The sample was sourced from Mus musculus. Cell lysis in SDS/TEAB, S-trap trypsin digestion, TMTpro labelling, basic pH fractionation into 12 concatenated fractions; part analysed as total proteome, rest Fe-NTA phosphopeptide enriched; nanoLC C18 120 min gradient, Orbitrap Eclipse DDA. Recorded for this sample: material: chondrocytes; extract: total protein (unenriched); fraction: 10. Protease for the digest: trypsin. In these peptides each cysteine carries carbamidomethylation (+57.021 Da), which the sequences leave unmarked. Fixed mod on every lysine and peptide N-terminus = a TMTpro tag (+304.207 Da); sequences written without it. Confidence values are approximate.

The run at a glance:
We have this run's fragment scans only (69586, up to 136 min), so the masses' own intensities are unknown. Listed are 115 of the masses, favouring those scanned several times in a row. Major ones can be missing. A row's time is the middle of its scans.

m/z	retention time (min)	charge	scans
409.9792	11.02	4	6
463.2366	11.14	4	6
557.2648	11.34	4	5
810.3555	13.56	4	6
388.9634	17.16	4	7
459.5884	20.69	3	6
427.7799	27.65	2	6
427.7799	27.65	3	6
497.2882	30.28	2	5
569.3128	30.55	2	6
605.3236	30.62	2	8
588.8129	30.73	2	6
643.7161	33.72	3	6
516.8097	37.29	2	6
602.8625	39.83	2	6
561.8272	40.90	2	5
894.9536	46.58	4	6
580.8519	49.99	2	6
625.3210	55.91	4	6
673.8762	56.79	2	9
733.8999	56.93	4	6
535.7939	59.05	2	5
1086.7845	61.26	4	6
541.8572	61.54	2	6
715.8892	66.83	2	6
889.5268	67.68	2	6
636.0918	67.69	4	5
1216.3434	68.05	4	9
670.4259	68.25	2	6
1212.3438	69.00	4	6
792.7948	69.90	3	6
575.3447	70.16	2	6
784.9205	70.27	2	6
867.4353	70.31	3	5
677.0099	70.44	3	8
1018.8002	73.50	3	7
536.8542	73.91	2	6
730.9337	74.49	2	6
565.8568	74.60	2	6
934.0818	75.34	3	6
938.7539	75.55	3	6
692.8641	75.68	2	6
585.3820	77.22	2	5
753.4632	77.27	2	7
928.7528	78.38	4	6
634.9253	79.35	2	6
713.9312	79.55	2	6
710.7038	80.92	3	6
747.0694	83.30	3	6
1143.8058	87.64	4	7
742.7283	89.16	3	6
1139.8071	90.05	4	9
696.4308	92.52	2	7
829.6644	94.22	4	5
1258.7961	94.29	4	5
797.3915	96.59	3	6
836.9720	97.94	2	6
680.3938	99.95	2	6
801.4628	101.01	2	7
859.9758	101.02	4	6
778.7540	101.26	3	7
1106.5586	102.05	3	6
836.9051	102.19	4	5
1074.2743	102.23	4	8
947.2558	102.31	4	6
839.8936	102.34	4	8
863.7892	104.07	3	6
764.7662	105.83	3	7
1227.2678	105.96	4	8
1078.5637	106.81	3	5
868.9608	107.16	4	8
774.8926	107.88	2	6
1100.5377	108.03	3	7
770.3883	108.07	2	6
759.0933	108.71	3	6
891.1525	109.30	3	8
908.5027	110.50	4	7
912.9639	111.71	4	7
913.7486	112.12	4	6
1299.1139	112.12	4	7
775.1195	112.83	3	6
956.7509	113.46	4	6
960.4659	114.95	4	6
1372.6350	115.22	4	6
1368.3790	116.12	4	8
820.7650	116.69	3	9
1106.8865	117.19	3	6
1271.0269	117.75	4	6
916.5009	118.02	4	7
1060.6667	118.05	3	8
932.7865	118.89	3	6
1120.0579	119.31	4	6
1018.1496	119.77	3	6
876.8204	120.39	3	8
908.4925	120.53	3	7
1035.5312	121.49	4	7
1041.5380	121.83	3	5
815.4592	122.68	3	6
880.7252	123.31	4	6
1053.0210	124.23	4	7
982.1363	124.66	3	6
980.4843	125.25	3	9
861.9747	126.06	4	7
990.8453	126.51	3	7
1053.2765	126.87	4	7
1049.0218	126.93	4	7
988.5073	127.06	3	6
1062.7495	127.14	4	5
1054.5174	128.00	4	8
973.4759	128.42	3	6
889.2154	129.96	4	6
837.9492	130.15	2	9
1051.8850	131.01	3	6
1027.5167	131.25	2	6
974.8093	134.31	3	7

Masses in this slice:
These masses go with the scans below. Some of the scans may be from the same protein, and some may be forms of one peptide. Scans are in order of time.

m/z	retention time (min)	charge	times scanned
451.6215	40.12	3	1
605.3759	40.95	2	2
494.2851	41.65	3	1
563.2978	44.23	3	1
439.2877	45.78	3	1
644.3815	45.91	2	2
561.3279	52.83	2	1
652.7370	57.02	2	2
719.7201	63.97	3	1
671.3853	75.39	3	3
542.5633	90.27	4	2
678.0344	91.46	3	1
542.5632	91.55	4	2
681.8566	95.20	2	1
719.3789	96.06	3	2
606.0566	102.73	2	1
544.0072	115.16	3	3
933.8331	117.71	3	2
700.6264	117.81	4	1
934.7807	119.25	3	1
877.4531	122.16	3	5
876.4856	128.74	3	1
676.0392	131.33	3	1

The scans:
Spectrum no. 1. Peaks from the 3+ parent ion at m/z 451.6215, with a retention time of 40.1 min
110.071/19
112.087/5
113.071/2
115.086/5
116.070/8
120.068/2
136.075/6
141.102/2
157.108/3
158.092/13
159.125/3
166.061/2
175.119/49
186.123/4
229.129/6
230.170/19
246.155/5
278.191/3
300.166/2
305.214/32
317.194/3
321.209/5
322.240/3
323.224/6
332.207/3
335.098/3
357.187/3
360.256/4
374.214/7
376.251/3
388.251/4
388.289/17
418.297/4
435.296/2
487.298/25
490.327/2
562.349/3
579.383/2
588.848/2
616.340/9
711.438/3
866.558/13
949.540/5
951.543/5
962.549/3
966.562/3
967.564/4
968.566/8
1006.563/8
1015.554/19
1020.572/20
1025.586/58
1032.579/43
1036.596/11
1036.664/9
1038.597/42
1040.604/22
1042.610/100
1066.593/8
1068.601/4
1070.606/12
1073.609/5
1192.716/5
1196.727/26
Sequences that fit:
#1 KELGAAR 99%
From: Nuclear cap-binding protein subunit 3 (Ncbp3, Q8BZR9)
Peak assignments: 175.119: y1 | 305.214: tag ion | 487.298: y5 | 158.092: y1-17 | 866.558: b2 | 1036.664: b4 | 616.340: y6 | 374.214: y4 | 229.129: y2-17 | 112.087: imm R-17 | 246.155: y2 | 357.187: y4-17 | 317.194: y3 | 157.108: y1-18 | 300.166: y3-17 | 490.327: b3(2+)

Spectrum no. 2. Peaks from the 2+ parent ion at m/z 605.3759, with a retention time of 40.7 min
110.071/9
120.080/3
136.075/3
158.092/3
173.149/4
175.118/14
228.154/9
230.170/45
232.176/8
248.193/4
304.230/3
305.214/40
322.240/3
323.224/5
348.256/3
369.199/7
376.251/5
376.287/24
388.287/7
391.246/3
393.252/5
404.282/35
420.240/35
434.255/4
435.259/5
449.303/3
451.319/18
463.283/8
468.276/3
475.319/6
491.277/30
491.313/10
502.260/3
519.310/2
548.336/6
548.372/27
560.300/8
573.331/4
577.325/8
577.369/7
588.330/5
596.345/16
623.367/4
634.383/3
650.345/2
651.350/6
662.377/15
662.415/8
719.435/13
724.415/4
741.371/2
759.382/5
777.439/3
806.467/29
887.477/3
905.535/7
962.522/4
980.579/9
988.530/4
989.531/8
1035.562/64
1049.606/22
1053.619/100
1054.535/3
Sequences that fit:
#1 VSGGGPK 98%
From: Unconventional myosin-Ie (Myo1e, E9Q634)
Peak assignments: 305.214: tag ion | 404.282: b1 | 806.467: y6 | 548.372: y2 | 376.287: a1 | 451.319: y1 | 662.377: b5 | 719.435: y5 | 491.313: b2 | 662.415: y4 | 548.336: b3 | 634.383: a5

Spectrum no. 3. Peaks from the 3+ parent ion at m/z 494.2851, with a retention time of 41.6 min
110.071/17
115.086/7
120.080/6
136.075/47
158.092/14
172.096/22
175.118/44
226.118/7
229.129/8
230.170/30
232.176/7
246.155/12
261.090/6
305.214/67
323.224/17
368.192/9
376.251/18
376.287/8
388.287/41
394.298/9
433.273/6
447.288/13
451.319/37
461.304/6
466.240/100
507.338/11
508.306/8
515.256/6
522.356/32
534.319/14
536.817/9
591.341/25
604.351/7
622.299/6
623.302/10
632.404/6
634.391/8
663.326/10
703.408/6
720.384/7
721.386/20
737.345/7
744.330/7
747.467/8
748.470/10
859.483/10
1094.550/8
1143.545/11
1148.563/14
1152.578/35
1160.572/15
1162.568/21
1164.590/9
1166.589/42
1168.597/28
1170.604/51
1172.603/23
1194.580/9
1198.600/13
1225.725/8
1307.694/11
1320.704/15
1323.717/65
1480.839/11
Sequences that fit:
#1 KYDGYAR 99%
From: Unconventional myosin-Ie (Myo1e, E9Q634)
Peak assignments: 466.240: y4 | 305.214: tag ion | 136.075: imm Y | 175.118: y1 | 158.092: y1-17 | 246.155: y2 | 1480.839: prec | 536.817: b4(2+) | 229.129: y2-17 | 508.306: b3(2+) | 744.330: y6

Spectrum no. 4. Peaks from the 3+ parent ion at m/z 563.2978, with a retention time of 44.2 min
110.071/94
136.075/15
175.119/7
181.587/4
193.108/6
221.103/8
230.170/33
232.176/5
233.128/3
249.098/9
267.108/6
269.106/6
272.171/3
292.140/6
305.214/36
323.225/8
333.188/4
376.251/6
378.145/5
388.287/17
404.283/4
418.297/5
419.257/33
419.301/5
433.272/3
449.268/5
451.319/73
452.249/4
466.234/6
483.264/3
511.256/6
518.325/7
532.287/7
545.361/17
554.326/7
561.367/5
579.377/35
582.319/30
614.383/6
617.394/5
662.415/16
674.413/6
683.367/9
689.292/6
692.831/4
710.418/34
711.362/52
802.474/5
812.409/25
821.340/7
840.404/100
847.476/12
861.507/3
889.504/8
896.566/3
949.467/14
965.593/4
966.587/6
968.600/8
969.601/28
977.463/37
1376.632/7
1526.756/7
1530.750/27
Sequences that fit:
#1 NYEEHMQK at M+1 99%
From: Small ribosomal subunit protein uS15m (Mrps15, Q9DC71)
Peak assignments: 840.404: b4 | 110.071: imm H | 451.319: y1 | 711.362: b3 | 977.463: b5 | 305.214: tag ion | 579.377: y2 | 710.418: y3 | 419.257: b1 | 582.319: b2 | 812.409: a4 | 136.075: imm Y | 949.467: a5 | 847.476: y4 | 683.367: a3 | 249.098: int EH-18 | 554.326: a2 | 267.108: int EH | 269.106: int HM | 561.367: y2-18

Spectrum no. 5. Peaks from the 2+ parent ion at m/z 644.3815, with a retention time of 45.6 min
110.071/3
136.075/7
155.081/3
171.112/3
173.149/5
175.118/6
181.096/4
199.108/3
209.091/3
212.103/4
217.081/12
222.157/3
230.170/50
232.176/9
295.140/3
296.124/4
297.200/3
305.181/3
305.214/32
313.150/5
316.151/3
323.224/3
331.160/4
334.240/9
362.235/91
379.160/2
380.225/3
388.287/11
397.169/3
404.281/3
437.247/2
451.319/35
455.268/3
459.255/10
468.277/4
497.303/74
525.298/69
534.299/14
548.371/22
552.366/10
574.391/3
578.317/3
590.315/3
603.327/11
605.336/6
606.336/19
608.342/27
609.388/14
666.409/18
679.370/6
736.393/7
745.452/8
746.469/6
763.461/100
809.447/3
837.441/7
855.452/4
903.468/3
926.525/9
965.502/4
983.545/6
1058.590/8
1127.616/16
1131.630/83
Sequences that fit:
#1 GYPGGTK 99%
From: Unconventional myosin-Ie (Myo1e, E9Q634)
Peak assignments: 763.461: y5 | 362.235: b1 | 497.303: a2 | 525.298: b2 | 451.319: y1 | 305.214: tag ion | 666.409: y4 | 609.388: y3 | 552.366: y2 | 926.525: y6 | 334.240: a1 | 745.452: y5-18 | 736.393: b5 | 136.075: imm Y | 837.441: b6 | 679.370: b4 | 313.150: int PGGT | 212.103: int PGG | 155.081: int PG | 809.447: a6

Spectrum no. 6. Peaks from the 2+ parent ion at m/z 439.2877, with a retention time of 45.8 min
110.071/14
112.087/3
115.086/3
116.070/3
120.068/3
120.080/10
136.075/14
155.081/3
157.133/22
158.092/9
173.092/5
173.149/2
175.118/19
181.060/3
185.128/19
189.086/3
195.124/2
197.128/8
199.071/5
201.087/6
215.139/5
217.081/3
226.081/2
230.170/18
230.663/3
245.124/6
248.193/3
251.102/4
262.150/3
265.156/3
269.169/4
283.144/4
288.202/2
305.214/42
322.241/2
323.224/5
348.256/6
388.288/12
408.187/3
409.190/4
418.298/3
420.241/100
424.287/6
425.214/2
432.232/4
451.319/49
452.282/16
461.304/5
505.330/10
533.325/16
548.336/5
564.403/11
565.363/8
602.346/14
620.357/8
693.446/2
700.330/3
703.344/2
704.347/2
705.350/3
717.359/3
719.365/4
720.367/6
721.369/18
Sequences that fit: no reliable match

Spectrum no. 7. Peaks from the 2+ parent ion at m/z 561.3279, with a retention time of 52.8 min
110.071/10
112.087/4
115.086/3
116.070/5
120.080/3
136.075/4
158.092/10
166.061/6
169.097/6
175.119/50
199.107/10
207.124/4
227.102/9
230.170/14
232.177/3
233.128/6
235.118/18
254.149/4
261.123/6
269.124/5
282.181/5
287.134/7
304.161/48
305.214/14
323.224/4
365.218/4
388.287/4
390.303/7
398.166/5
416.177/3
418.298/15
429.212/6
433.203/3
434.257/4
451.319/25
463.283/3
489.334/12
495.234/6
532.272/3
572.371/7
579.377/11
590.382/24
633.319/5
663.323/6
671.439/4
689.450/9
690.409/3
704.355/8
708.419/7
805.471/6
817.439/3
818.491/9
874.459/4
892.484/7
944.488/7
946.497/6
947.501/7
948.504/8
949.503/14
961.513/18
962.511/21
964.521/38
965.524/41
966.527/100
Sequences that fit:
#1 LATVEER 99%
From: SWI/SNF-related matrix-associated actin-dependent regulator of chromatin subfamily B member 1 (Smarcb1, Q9Z0H3)
Peak assignments: 175.119: y1 | 304.161: y2 | 590.382: b3 | 418.298: b1 | 305.214: tag ion | 489.334: b2 | 158.092: y1-17 | 818.491: b5 | 689.450: b4 | 704.355: y6 | 572.371: b3-18 | 390.303: a1 | 287.134: y2-17 | 633.319: y5 | 112.087: imm R-17 | 671.439: b4-18 | 532.272: y4 | 433.203: y3 | 416.177: y3-17

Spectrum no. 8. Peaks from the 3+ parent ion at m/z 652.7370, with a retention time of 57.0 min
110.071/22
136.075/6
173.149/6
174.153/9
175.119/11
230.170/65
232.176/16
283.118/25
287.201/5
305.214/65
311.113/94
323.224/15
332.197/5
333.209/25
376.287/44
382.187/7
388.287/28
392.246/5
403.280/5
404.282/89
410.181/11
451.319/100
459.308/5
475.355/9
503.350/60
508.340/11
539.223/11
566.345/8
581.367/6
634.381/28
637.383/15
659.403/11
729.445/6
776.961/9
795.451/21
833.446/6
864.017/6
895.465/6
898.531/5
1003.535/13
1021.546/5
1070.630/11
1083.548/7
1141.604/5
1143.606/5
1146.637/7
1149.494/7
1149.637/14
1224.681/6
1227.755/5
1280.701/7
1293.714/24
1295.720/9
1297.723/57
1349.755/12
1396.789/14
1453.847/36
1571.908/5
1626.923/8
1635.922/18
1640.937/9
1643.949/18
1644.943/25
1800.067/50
Sequences that fit:
#1 VVPEKGTADK 99%
From: Large ribosomal subunit protein uL4 (Rpl4, Q9D8E6)
Peak assignments: 451.319: y1 | 404.282: b1 | 305.214: tag ion | 503.350: b2 | 376.287: a1 | 1453.847: y8 | 795.451: y5 | 637.383: y3 | 659.403: int PEK | 475.355: a2 | 776.961: y9(2+) | 566.345: y2 | 729.445: b4 | 1227.755: y6

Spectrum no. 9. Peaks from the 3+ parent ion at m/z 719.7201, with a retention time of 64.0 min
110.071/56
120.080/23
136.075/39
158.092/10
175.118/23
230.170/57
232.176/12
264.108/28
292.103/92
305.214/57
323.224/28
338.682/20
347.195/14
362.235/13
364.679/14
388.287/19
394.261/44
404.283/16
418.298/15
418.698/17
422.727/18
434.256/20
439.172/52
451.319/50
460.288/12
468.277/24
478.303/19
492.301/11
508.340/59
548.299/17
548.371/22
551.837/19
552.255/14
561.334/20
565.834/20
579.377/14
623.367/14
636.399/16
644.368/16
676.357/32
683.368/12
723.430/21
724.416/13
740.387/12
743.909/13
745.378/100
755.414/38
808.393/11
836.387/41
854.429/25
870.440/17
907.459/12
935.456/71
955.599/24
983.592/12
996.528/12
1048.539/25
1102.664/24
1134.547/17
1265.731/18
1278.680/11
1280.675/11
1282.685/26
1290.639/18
Sequences that fit:
#1 ENQCVIISGESGAGK 99%
From: Unconventional myosin-Ie (Myo1e, E9Q634) (or a close relative)
Peak assignments: 935.456: b5 | 508.340: y2 | 305.214: tag ion | 451.319: y1 | 836.387: b4 | 676.357: b3 | 1048.539: b6 | 723.430: y5 | 434.256: b1 | 548.299: b2 | 636.399: y4 | 579.377: y3 | 996.528: y8 | 907.459: a5 | 808.393: a4

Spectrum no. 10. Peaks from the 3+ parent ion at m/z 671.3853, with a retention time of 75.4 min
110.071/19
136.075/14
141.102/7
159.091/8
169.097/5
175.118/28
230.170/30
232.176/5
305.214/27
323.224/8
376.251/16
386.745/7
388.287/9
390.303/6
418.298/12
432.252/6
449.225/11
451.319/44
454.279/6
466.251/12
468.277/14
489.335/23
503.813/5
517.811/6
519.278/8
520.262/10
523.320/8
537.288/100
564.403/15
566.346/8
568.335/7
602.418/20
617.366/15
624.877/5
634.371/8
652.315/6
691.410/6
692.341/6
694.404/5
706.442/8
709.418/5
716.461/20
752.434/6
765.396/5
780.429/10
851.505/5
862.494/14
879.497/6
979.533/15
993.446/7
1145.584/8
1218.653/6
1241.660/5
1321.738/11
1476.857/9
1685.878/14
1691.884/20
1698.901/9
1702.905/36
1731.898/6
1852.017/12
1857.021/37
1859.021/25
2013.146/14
Sequences that fit:
#1 ALINM(ox)SSLPAQDK 99%
From: Nuclear cap-binding protein subunit 3 (Ncbp3, Q8BZR9)
Peak assignments: 451.319: y1 | 305.214: tag ion | 489.335: b2 | 602.418: b3 | 716.461: b4 | 376.251: b1 | 862.494: y5 | 566.346: y2 | 694.404: y3

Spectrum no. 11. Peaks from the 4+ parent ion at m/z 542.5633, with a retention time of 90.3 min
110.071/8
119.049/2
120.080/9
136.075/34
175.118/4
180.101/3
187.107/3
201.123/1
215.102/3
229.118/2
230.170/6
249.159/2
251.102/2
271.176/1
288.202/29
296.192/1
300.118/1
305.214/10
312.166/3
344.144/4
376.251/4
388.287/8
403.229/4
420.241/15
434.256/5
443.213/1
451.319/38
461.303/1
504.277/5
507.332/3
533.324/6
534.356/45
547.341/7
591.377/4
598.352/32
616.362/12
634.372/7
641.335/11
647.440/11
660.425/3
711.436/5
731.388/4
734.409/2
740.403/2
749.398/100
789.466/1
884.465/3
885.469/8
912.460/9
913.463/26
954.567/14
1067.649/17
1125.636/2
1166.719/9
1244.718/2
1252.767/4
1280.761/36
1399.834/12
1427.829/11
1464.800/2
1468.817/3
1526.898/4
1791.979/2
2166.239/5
Sequences that fit:
#1 APIRPDIVNFVHTN(deam)LR 99%
From: Large ribosomal subunit protein uL4 (Rpl4, Q9D8E6)
Peak assignments: 1280.761: b9 | 288.202: y2 | 1067.649: b7 | 954.567: b6 | 1399.834: a10 | 641.335: y5 | 1427.829: b10 | 305.214: tag ion | 120.080: imm F | 1166.719: b8 | 110.071: imm H | 504.277: y4 | 1526.898: b11 | 403.229: y3 | 376.251: b1 | 175.118: y1 | 1252.767: a9 | 312.166: y5-18(2+) | 1791.979: y15 | 740.403: y6 | 271.176: y2-17

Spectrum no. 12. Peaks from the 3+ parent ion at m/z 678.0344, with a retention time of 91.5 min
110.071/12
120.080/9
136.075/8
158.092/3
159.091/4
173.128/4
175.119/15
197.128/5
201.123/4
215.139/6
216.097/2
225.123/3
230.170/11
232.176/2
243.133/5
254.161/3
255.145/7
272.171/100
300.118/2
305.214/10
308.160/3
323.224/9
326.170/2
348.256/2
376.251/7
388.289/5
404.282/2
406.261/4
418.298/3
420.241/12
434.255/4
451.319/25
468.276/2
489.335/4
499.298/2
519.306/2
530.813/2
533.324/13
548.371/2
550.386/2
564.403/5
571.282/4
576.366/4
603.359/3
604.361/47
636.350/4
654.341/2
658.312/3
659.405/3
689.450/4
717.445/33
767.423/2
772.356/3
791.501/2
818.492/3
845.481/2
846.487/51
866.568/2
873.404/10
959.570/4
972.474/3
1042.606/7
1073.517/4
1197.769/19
Sequences that fit:
#1 DIALEITVTNSPSDPR 99%
From: Integrin alpha-6 (Itga6, Q61739)
Peak assignments: 272.171: y2 | 846.487: b5 | 604.361: b3 | 717.445: b4 | 175.119: y1 | 533.324: b2 | 420.241: b1 | 305.214: tag ion | 873.404: y8 | 1042.606: b7-18 | 255.145: y2-17 | 215.139: int IT | 197.128: int IT-18 | 243.133: int LE | 689.450: a4 | 1073.517: y10 | 173.128: int TV-28 | 576.366: a3 | 571.282: y5 | 201.123: int TV | 959.570: b6 | 658.312: y6 | 972.474: y9 | 772.356: y7 | 818.492: a5 | 158.092: y1-17 | 254.161: y2-18 | 225.123: int LE-18 | 300.118: int PSD | 216.097: int TN

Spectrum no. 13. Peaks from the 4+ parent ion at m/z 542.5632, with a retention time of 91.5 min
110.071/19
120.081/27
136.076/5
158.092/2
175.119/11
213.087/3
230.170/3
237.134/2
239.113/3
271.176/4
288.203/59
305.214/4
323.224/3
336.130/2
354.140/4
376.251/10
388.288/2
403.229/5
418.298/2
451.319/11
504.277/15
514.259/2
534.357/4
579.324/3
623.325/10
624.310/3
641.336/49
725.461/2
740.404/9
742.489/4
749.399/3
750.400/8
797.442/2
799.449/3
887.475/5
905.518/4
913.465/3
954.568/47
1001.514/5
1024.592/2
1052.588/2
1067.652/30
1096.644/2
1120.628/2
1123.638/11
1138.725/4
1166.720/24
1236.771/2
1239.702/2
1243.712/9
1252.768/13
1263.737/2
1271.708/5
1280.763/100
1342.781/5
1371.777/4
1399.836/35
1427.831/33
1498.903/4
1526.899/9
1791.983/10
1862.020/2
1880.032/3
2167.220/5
Same precursor as scan 11. Recurring here: that scan's b11, y1, y2, y3, y4, y5, y6 and y15.
Sequences that fit:
#1 APIRPDIVNFVHTN(deam)LR 99%
From: Large ribosomal subunit protein uL4 (Rpl4, Q9D8E6)
Peak assignments: 1280.763: b9 | 288.203: y2 | 641.336: y5 | 954.568: b6 | 1399.836: a10 | 1427.831: b10 | 1067.652: b7 | 120.081: imm F | 1166.720: b8 | 110.071: imm H | 504.277: y4 | 1252.768: a9 | 175.119: y1 | 623.325: y5-18 | 1791.983: y15 | 376.251: b1 | 740.404: y6 | 1526.899: b11 | 403.229: y3 | 2167.220: prec | 887.475: y7 | 1001.514: y8 | 1138.725: a8 | 354.140: int HTN(deam) | 271.176: y2-17 | 305.214: tag ion | 742.489: b4 | 1498.903: a11 | 579.324: int PIRPD | 239.113: int HT | 1880.032: b14 | 213.087: int PD | 624.310: y5-17 | 725.461: b4-17 | 1263.737: b9-17 | 158.092: y1-17 | 336.130: int HTN(deam)-18 | 237.134: int VH | 1862.020: b14-18

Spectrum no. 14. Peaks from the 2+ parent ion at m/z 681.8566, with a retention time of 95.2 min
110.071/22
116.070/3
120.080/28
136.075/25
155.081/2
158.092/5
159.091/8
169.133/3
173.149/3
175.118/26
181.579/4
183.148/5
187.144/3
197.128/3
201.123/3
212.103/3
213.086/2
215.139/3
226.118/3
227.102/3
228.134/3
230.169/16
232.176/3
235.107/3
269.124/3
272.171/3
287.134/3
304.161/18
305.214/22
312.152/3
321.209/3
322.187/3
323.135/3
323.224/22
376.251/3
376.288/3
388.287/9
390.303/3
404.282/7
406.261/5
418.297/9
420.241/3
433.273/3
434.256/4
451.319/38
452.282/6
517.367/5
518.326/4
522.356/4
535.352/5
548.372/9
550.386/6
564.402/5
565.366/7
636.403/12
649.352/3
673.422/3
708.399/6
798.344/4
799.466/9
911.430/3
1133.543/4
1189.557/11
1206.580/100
Sequences that fit:
#1 FLAYMEER 99%
From: Chromodomain-helicase-DNA-binding protein 8 (Chd8, Q09XV5)
Peak assignments: 120.080: imm F | 175.118: y1 | 136.075: imm Y | 305.214: tag ion | 304.161: y2 | 636.403: b3 | 799.466: b4 | 565.366: b2 | 452.282: b1 | 158.092: y1-17 | 798.344: y6 | 911.430: y7 | 287.134: y2-17

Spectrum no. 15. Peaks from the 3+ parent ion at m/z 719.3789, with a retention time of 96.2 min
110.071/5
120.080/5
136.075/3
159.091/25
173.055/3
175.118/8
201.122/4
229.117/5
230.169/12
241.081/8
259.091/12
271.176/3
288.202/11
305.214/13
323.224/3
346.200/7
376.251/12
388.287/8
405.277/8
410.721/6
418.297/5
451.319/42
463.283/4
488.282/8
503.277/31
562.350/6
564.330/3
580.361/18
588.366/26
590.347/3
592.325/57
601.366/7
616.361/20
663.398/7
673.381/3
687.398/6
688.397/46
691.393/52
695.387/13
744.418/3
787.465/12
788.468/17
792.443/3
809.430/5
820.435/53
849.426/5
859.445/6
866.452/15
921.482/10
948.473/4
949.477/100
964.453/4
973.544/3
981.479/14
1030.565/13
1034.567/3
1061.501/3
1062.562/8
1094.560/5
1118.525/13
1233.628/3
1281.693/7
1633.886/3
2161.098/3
Sequences that fit:
#1 ASEVEEILDGNDEK 99%
From: SWI/SNF-related matrix-associated actin-dependent regulator of chromatin subfamily B member 1 (Smarcb1, Q9Z0H3)
Peak assignments: 949.477: b6 | 592.325: b3 | 820.435: b5 | 691.393: b4 | 451.319: y1 | 580.361: y2 | 866.452: y5 | 981.479: y6 | 305.214: tag ion | 695.387: y3 | 376.251: b1 | 259.091: int EE | 921.482: a6 | 1062.562: b7 | 241.081: int EE-18 | 663.398: a4 | 562.350: y2-18 | 809.430: y4 | 1094.560: y7 | 229.117: int EV | 849.426: y5-17 | 964.453: y6-17 | 201.122: int EV-28 | 463.283: b2 | 564.330: a3 | 673.381: b4-18 | 173.055: int DG | 1034.567: a7 | 792.443: a5

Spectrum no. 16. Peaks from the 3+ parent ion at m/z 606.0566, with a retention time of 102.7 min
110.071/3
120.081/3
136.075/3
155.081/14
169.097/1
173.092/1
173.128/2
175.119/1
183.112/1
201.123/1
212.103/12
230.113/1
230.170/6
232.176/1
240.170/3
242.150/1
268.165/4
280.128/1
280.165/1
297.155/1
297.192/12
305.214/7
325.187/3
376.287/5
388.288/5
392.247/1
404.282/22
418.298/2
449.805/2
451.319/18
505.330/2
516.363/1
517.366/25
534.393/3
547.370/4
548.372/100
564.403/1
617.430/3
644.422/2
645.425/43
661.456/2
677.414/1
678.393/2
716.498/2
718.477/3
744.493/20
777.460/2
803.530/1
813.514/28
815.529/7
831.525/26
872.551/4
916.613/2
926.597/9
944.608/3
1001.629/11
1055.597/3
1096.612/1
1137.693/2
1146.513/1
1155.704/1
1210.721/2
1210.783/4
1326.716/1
Sequences that fit:
#1 VLQVSIGPGLPK 99%
From: Unconventional myosin-Ie (Myo1e, E9Q634)
Peak assignments: 548.372: y2 | 645.425: b3 | 813.514: b5-18 | 831.525: b5 | 517.366: b2 | 404.282: b1 | 744.493: b4 | 451.319: y1 | 155.081: int GP | 212.103: int GPG | 1001.629: b7 | 926.597: b6-18 | 815.529: y5 | 305.214: tag ion | 376.287: a1 | 268.165: int IGP | 872.551: y6 | 944.608: b6 | 325.187: int IGPG | 718.477: y4 | 617.430: a3 | 661.456: y3 | 716.498: a4 | 1137.693: b9-18 | 916.613: a6 | 173.128: int SI-28 | 803.530: a5 | 242.150: int LQ | 1155.704: b9 | 183.112: int SI-18 | 201.123: int SI

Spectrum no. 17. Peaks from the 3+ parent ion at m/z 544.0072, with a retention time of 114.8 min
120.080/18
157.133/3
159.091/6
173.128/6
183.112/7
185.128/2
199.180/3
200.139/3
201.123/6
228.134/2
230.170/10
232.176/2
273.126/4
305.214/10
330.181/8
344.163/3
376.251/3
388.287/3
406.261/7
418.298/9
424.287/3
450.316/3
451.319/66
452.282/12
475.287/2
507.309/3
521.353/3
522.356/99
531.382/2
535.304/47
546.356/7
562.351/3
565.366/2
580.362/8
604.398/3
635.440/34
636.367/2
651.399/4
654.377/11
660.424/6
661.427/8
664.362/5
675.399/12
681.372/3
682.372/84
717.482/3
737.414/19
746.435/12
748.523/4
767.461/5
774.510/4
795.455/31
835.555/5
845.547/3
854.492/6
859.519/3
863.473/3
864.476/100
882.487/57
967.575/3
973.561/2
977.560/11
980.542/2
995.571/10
Sequences that fit:
#1 TEFLSLLAK 99%
From: Unconventional myosin-Ie (Myo1e, E9Q634)
Peak assignments: 864.476: b5-18 | 522.356: y2 | 682.372: b3 | 451.319: y1 | 882.487: b5 | 535.304: b2 | 635.440: y3 | 795.455: b4 | 120.080: imm F | 977.560: b6-18 | 654.377: a3 | 305.214: tag ion | 995.571: b6 | 183.112: int LS-18 | 406.261: b1 | 201.123: int LS | 854.492: a5 | 173.128: int LS-28 | 664.362: b3-18 | 767.461: a4 | 835.555: y5 | 748.523: y4 | 157.133: int LA-28 | 967.575: a6 | 507.309: a2 | 185.128: int LA

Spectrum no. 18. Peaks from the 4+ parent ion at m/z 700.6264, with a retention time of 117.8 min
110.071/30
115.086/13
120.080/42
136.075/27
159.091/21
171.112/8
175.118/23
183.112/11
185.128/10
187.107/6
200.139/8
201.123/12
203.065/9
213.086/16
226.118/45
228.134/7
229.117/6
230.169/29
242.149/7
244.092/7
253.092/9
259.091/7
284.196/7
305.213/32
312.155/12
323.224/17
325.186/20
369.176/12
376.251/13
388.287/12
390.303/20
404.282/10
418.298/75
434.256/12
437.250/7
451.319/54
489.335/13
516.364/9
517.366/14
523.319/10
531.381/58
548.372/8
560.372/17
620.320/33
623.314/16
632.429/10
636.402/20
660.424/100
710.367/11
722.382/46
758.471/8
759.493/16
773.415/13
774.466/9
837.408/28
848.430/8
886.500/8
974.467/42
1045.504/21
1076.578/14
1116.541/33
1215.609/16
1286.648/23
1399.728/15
Sequences that fit:
#1 LLEVSDDPQVLAVAAHDVGEYVR 99%
From: V-type proton ATPase subunit H (Atp6v1h, Q8BVE3)
Peak assignments: 660.424: b3 | 418.298: b1 | 531.381: b2 | 722.382: y6 | 226.118: int PQ | 974.467: y8 | 1116.541: y10 | 305.213: tag ion | 110.071: imm H | 837.408: y7 | 136.075: imm Y | 1286.648: y12 | 175.118: y1 | 1045.504: y9 | 390.303: a1 | 325.186: int PQV | 213.086: int DP | 759.493: b4 | 623.314: y5 | 1215.609: y11 | 1399.728: y13 | 1076.578: b7 | 201.123: int EV-28 | 185.128: int LA | 632.429: a3 | 253.092: int HD | 203.065: int SD | 171.112: int AV | 200.139: int QV-28 | 284.196: int VLA | 228.134: int QV | 242.149: int AVA | 437.250: y3 | 187.107: int VS | 229.117: int EV

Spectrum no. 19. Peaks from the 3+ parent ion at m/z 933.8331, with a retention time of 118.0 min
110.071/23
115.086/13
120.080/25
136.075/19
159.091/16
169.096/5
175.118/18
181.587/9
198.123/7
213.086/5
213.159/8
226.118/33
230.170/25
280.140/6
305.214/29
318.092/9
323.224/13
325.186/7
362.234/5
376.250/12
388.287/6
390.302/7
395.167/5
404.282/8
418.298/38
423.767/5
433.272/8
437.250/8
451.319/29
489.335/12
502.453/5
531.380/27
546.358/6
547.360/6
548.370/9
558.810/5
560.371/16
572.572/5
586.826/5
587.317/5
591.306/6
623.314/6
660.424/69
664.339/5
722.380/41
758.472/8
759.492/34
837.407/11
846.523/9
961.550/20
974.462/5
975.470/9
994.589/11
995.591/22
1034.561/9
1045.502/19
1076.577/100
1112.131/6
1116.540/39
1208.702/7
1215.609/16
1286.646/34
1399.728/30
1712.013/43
The same neutral mass as scan 18, in a different charge state and at about the same time. The peaks in common include that scan's y6, y7, y8, y9, y10, y11, y12 and y13.
Sequences that fit:
#1 LLEVSDDPQVLAVAAHDVGEYVR 99%
From: V-type proton ATPase subunit H (Atp6v1h, Q8BVE3)
Peak assignments: 1076.577: b7 | 660.424: b3 | 722.380: y6 | 1116.540: y10 | 418.298: b1 | 759.492: b4 | 1286.646: y12 | 226.118: int PQ | 1399.728: y13 | 305.214: tag ion | 531.380: b2 | 110.071: imm H | 961.550: b6 | 136.075: imm Y | 1045.502: y9 | 175.118: y1 | 1215.609: y11 | 837.407: y7 | 846.523: b5 | 318.092: int SDD | 437.250: y3 | 213.159: int VL | 390.302: a1 | 198.123: int PQ-28 | 325.186: int PQV | 280.140: int AAH | 623.314: y5 | 974.462: y8 | 213.086: int DP | 395.167: int AAHD

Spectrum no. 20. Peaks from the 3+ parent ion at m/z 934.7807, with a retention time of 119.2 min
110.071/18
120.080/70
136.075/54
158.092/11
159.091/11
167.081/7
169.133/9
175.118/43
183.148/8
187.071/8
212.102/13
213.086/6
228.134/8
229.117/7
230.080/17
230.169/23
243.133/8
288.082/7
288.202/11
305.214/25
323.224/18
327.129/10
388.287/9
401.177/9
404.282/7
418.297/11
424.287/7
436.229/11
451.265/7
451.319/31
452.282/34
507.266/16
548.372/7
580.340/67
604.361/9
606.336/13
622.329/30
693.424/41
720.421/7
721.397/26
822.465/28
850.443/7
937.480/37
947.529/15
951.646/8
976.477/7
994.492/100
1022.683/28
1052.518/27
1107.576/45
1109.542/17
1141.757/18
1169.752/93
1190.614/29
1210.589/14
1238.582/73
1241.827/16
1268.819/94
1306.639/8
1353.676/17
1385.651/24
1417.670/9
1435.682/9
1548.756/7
Sequences that fit:
#1 FQLEDDGEFYM(ox)IGSEVGNYLR 99%
From: SWI/SNF-related matrix-associated actin-dependent regulator of chromatin subfamily B member 1 (Smarcb1, Q9Z0H3)
Peak assignments: 994.492: y9 | 1238.582: b8 | 120.080: imm F | 580.340: b2 | 136.075: imm Y | 1107.576: y10 | 175.118: y1 | 693.424: b3 | 452.282: b1 | 622.329: y5 | 1190.614: y11-64 | 822.465: b4 | 1052.518: b6 | 721.397: y6 | 305.214: tag ion | 1385.651: b9 | 1353.676: y12-64 | 1109.542: b7 | 1210.589: a8 | 158.092: y1-17 | 288.202: y2 | 1417.670: y12 | 187.071: int GE | 243.133: int LE | 976.477: y9-18 | 229.117: int EV | 424.287: a1 | 288.082: int DDG | 451.265: y3 | 850.443: y7
Another precursor seems to contribute: KITAFVPNDGCLNFIEENDEVLVAGFGR (4+, m/z 933.99): 436.229: y4 | 507.266: y5 | 606.336: y6 | 947.529: y9 | 951.646: b3 | 1022.683: b4 | 1169.752: b5 | 1268.819: b6

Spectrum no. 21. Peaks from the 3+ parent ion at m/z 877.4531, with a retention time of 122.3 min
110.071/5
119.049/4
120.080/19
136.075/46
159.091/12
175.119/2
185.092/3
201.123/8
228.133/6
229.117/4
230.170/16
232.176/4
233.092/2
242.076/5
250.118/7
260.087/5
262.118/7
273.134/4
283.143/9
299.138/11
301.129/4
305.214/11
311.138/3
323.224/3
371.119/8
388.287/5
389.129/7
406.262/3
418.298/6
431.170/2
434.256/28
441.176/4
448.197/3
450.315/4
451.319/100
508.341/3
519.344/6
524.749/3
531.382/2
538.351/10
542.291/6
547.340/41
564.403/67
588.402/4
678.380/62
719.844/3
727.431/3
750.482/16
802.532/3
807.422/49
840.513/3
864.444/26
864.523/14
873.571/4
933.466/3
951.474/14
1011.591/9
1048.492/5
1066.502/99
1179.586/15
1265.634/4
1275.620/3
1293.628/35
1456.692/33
Sequences that fit:
#1 ELMEGSDLNYYFNWIK 99%
From: V-type proton ATPase subunit H (Atp6v1h, Q8BVE3)
Peak assignments: 451.319: y1 | 1066.502: b7 | 564.403: y2 | 678.380: b3 | 807.422: b4 | 136.075: imm Y | 547.340: b2 | 1293.628: b9 | 1456.692: b10 | 434.256: b1 | 864.444: b5 | 120.080: imm F | 750.482: y3 | 1179.586: b8 | 864.523: y4 | 951.474: b6 | 159.091: imm W | 305.214: tag ion | 1011.591: y5 | 283.143: int YF-28 | 201.123: int DL-28 | 262.118: int FN | 389.129: int EGSD | 228.133: int LN | 519.344: a2 | 1048.492: b7-18 | 242.076: int GSD-18 | 260.087: int GSD | 441.176: int NYY | 1265.634: a9 | 301.129: int NW | 273.134: int NW-28 | 229.117: int DL | 406.262: a1 | 933.466: b6-18 | 1275.620: b9-18 | 448.197: int FNW | 311.138: int YF

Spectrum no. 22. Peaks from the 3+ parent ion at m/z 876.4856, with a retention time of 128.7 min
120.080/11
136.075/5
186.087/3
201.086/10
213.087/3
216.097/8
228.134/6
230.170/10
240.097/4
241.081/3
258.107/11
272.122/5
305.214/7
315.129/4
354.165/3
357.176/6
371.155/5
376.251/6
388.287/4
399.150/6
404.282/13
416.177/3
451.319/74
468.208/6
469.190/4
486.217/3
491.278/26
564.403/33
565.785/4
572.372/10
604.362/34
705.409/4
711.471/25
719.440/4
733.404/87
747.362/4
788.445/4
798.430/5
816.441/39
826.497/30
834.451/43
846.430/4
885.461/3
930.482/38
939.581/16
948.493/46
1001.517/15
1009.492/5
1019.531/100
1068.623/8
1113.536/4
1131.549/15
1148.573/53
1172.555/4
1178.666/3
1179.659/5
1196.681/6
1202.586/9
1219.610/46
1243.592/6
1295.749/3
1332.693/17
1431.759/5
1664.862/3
Sequences that fit:
#1 ADLETNAEALVQEIDFLK 99%
Peak assignments: 1019.531: b7 | 733.404: b4 | 451.319: y1 | 1148.573: b8 | 1219.610: b9 | 948.493: b6 | 834.451: b5 | 816.441: b5-18 | 930.482: b6-18 | 604.362: b3 | 564.403: y2 | 826.497: y4 | 491.278: b2 | 711.471: y3 | 1332.693: b10 | 939.581: y5 | 1001.517: b7-18 | 1131.549: b8-17 | 258.107: int QE | 120.080: imm F | 201.086: int AE | 1202.586: b9-17 | 216.097: int TN | 1068.623: y6 | 305.214: tag ion | 357.176: int VQE | 1196.681: y7 | 376.251: b1 | 228.134: int VQ | 1431.759: b11 | 272.122: int AEA | 1179.659: y7-17 | 315.129: int NAE | 705.409: a4 | 240.097: int QE-18 | 1295.749: y8 | 186.087: int NA | 416.177: int ETNA | 1178.666: y7-18 | 486.217: int QEID

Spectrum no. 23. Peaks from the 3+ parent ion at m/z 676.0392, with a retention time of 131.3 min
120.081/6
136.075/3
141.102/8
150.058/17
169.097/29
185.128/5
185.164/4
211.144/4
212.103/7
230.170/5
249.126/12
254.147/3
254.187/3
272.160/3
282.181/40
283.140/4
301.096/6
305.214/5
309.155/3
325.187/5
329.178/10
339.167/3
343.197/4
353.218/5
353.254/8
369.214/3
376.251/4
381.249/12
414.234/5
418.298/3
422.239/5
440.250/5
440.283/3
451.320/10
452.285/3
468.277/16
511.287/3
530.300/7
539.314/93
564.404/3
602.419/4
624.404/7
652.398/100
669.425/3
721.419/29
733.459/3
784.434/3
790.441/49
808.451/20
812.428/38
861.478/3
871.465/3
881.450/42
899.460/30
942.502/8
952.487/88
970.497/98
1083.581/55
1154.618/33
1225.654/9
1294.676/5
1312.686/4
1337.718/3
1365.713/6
Sequences that fit:
#1 YAICSALAASALPALVM 99%
From: Large ribosomal subunit protein uL4 (Rpl4, Q9D8E6)
Peak assignments: 652.398: b3 | 970.497: b6 | 539.314: b2 | 952.487: b6-18 | 1083.581: b7 | 881.450: b5-18 | 282.181: int ALP | 812.428: b4 | 1154.618: b8 | 899.460: b5 | 169.097: int PA | 150.058: y1 | 468.277: b1 | 381.249: int PALV | 249.126: y2 | 1225.654: b9 | 141.102: int PA-28 | 942.502: a6 | 530.300: y5 | 624.404: a3 | 1365.713: b11-18 | 1294.676: b10-18 | 353.218: int ALPA | 305.214: tag ion | 185.128: int AI | 343.197: int SALA | 1312.686: b10 | 211.144: int LP | 272.160: int SAL | 369.214: int SALP | 136.075: imm Y | 440.283: a1 | 784.434: a4 | 871.465: a5

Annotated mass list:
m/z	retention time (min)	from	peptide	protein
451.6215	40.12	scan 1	KELGAAR	Ncbp3
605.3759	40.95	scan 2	VSGGGPK	Myo1e
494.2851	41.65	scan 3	KYDGYAR	Myo1e
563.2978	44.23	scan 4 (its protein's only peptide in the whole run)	NYEEHMQK at M+1	Mrps15 (rests on one peptide)
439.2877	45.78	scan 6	unknown	-
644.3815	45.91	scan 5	GYPGGTK	Myo1e
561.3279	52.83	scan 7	LATVEER	Smarcb1
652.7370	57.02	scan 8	VVPEKGTADK	Rpl4
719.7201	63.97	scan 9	ENQCVIISGESGAGK	Myo1e (or a close relative)
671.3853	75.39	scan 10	ALINM(ox)SSLPAQDK	Ncbp3
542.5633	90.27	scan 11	APIRPDIVNFVHTN(deam)LR	Rpl4
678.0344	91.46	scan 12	DIALEITVTNSPSDPR	Itga6
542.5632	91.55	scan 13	APIRPDIVNFVHTN(deam)LR	Rpl4
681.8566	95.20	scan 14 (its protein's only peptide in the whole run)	FLAYMEER	Chd8 (rests on one peptide)
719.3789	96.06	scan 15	ASEVEEILDGNDEK	Smarcb1
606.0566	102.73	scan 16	VLQVSIGPGLPK	Myo1e
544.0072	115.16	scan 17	TEFLSLLAK	Myo1e
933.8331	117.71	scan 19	LLEVSDDPQVLAVAAHDVGEYVR	Atp6v1h
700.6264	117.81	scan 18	LLEVSDDPQVLAVAAHDVGEYVR	Atp6v1h
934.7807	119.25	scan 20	FQLEDDGEFYM(ox)IGSEVGNYLR	Smarcb1
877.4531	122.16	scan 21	ELMEGSDLNYYFNWIK	Atp6v1h
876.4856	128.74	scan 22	ADLETNAEALVQEIDFLK	-
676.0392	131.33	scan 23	YAICSALAASALPALVM	Rpl4

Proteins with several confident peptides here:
- Scans 1 and 10: 2 peptides of Nuclear cap-binding protein subunit 3 (Ncbp3, Q8BZR9). These scans cover residues 174-186 and 269-275 of its 615 residues.
- Scans 2, 3, 5, 9, 16 and 17: 6 peptides of Unconventional myosin-Ie (Myo1e, E9Q634). These scans cover residues 104-118, 132-138, 694-700, 851-859, 915-926 and 940-946 of its 1107 residues. 1 of the peptides could also come from a close relative.
- Scans 7, 15 and 20: 3 peptides of SWI/SNF-related matrix-associated actin-dependent regulator of chromatin subfamily B member 1 (Smarcb1, Q9Z0H3). These scans cover residues 17-37, 54-60 and 93-106 of its 385 residues.
- Scans 8, 11, 13 and 23: 3 peptides of Large ribosomal subunit protein uL4 (Rpl4, Q9D8E6). These scans cover residues 30-45, 122-138 and 368-377 of its 419 residues.
- Scans 18, 19 and 21: 2 peptides of V-type proton ATPase subunit H (Atp6v1h, Q8BVE3). These scans cover residues 154-169 and 397-419 of its 483 residues.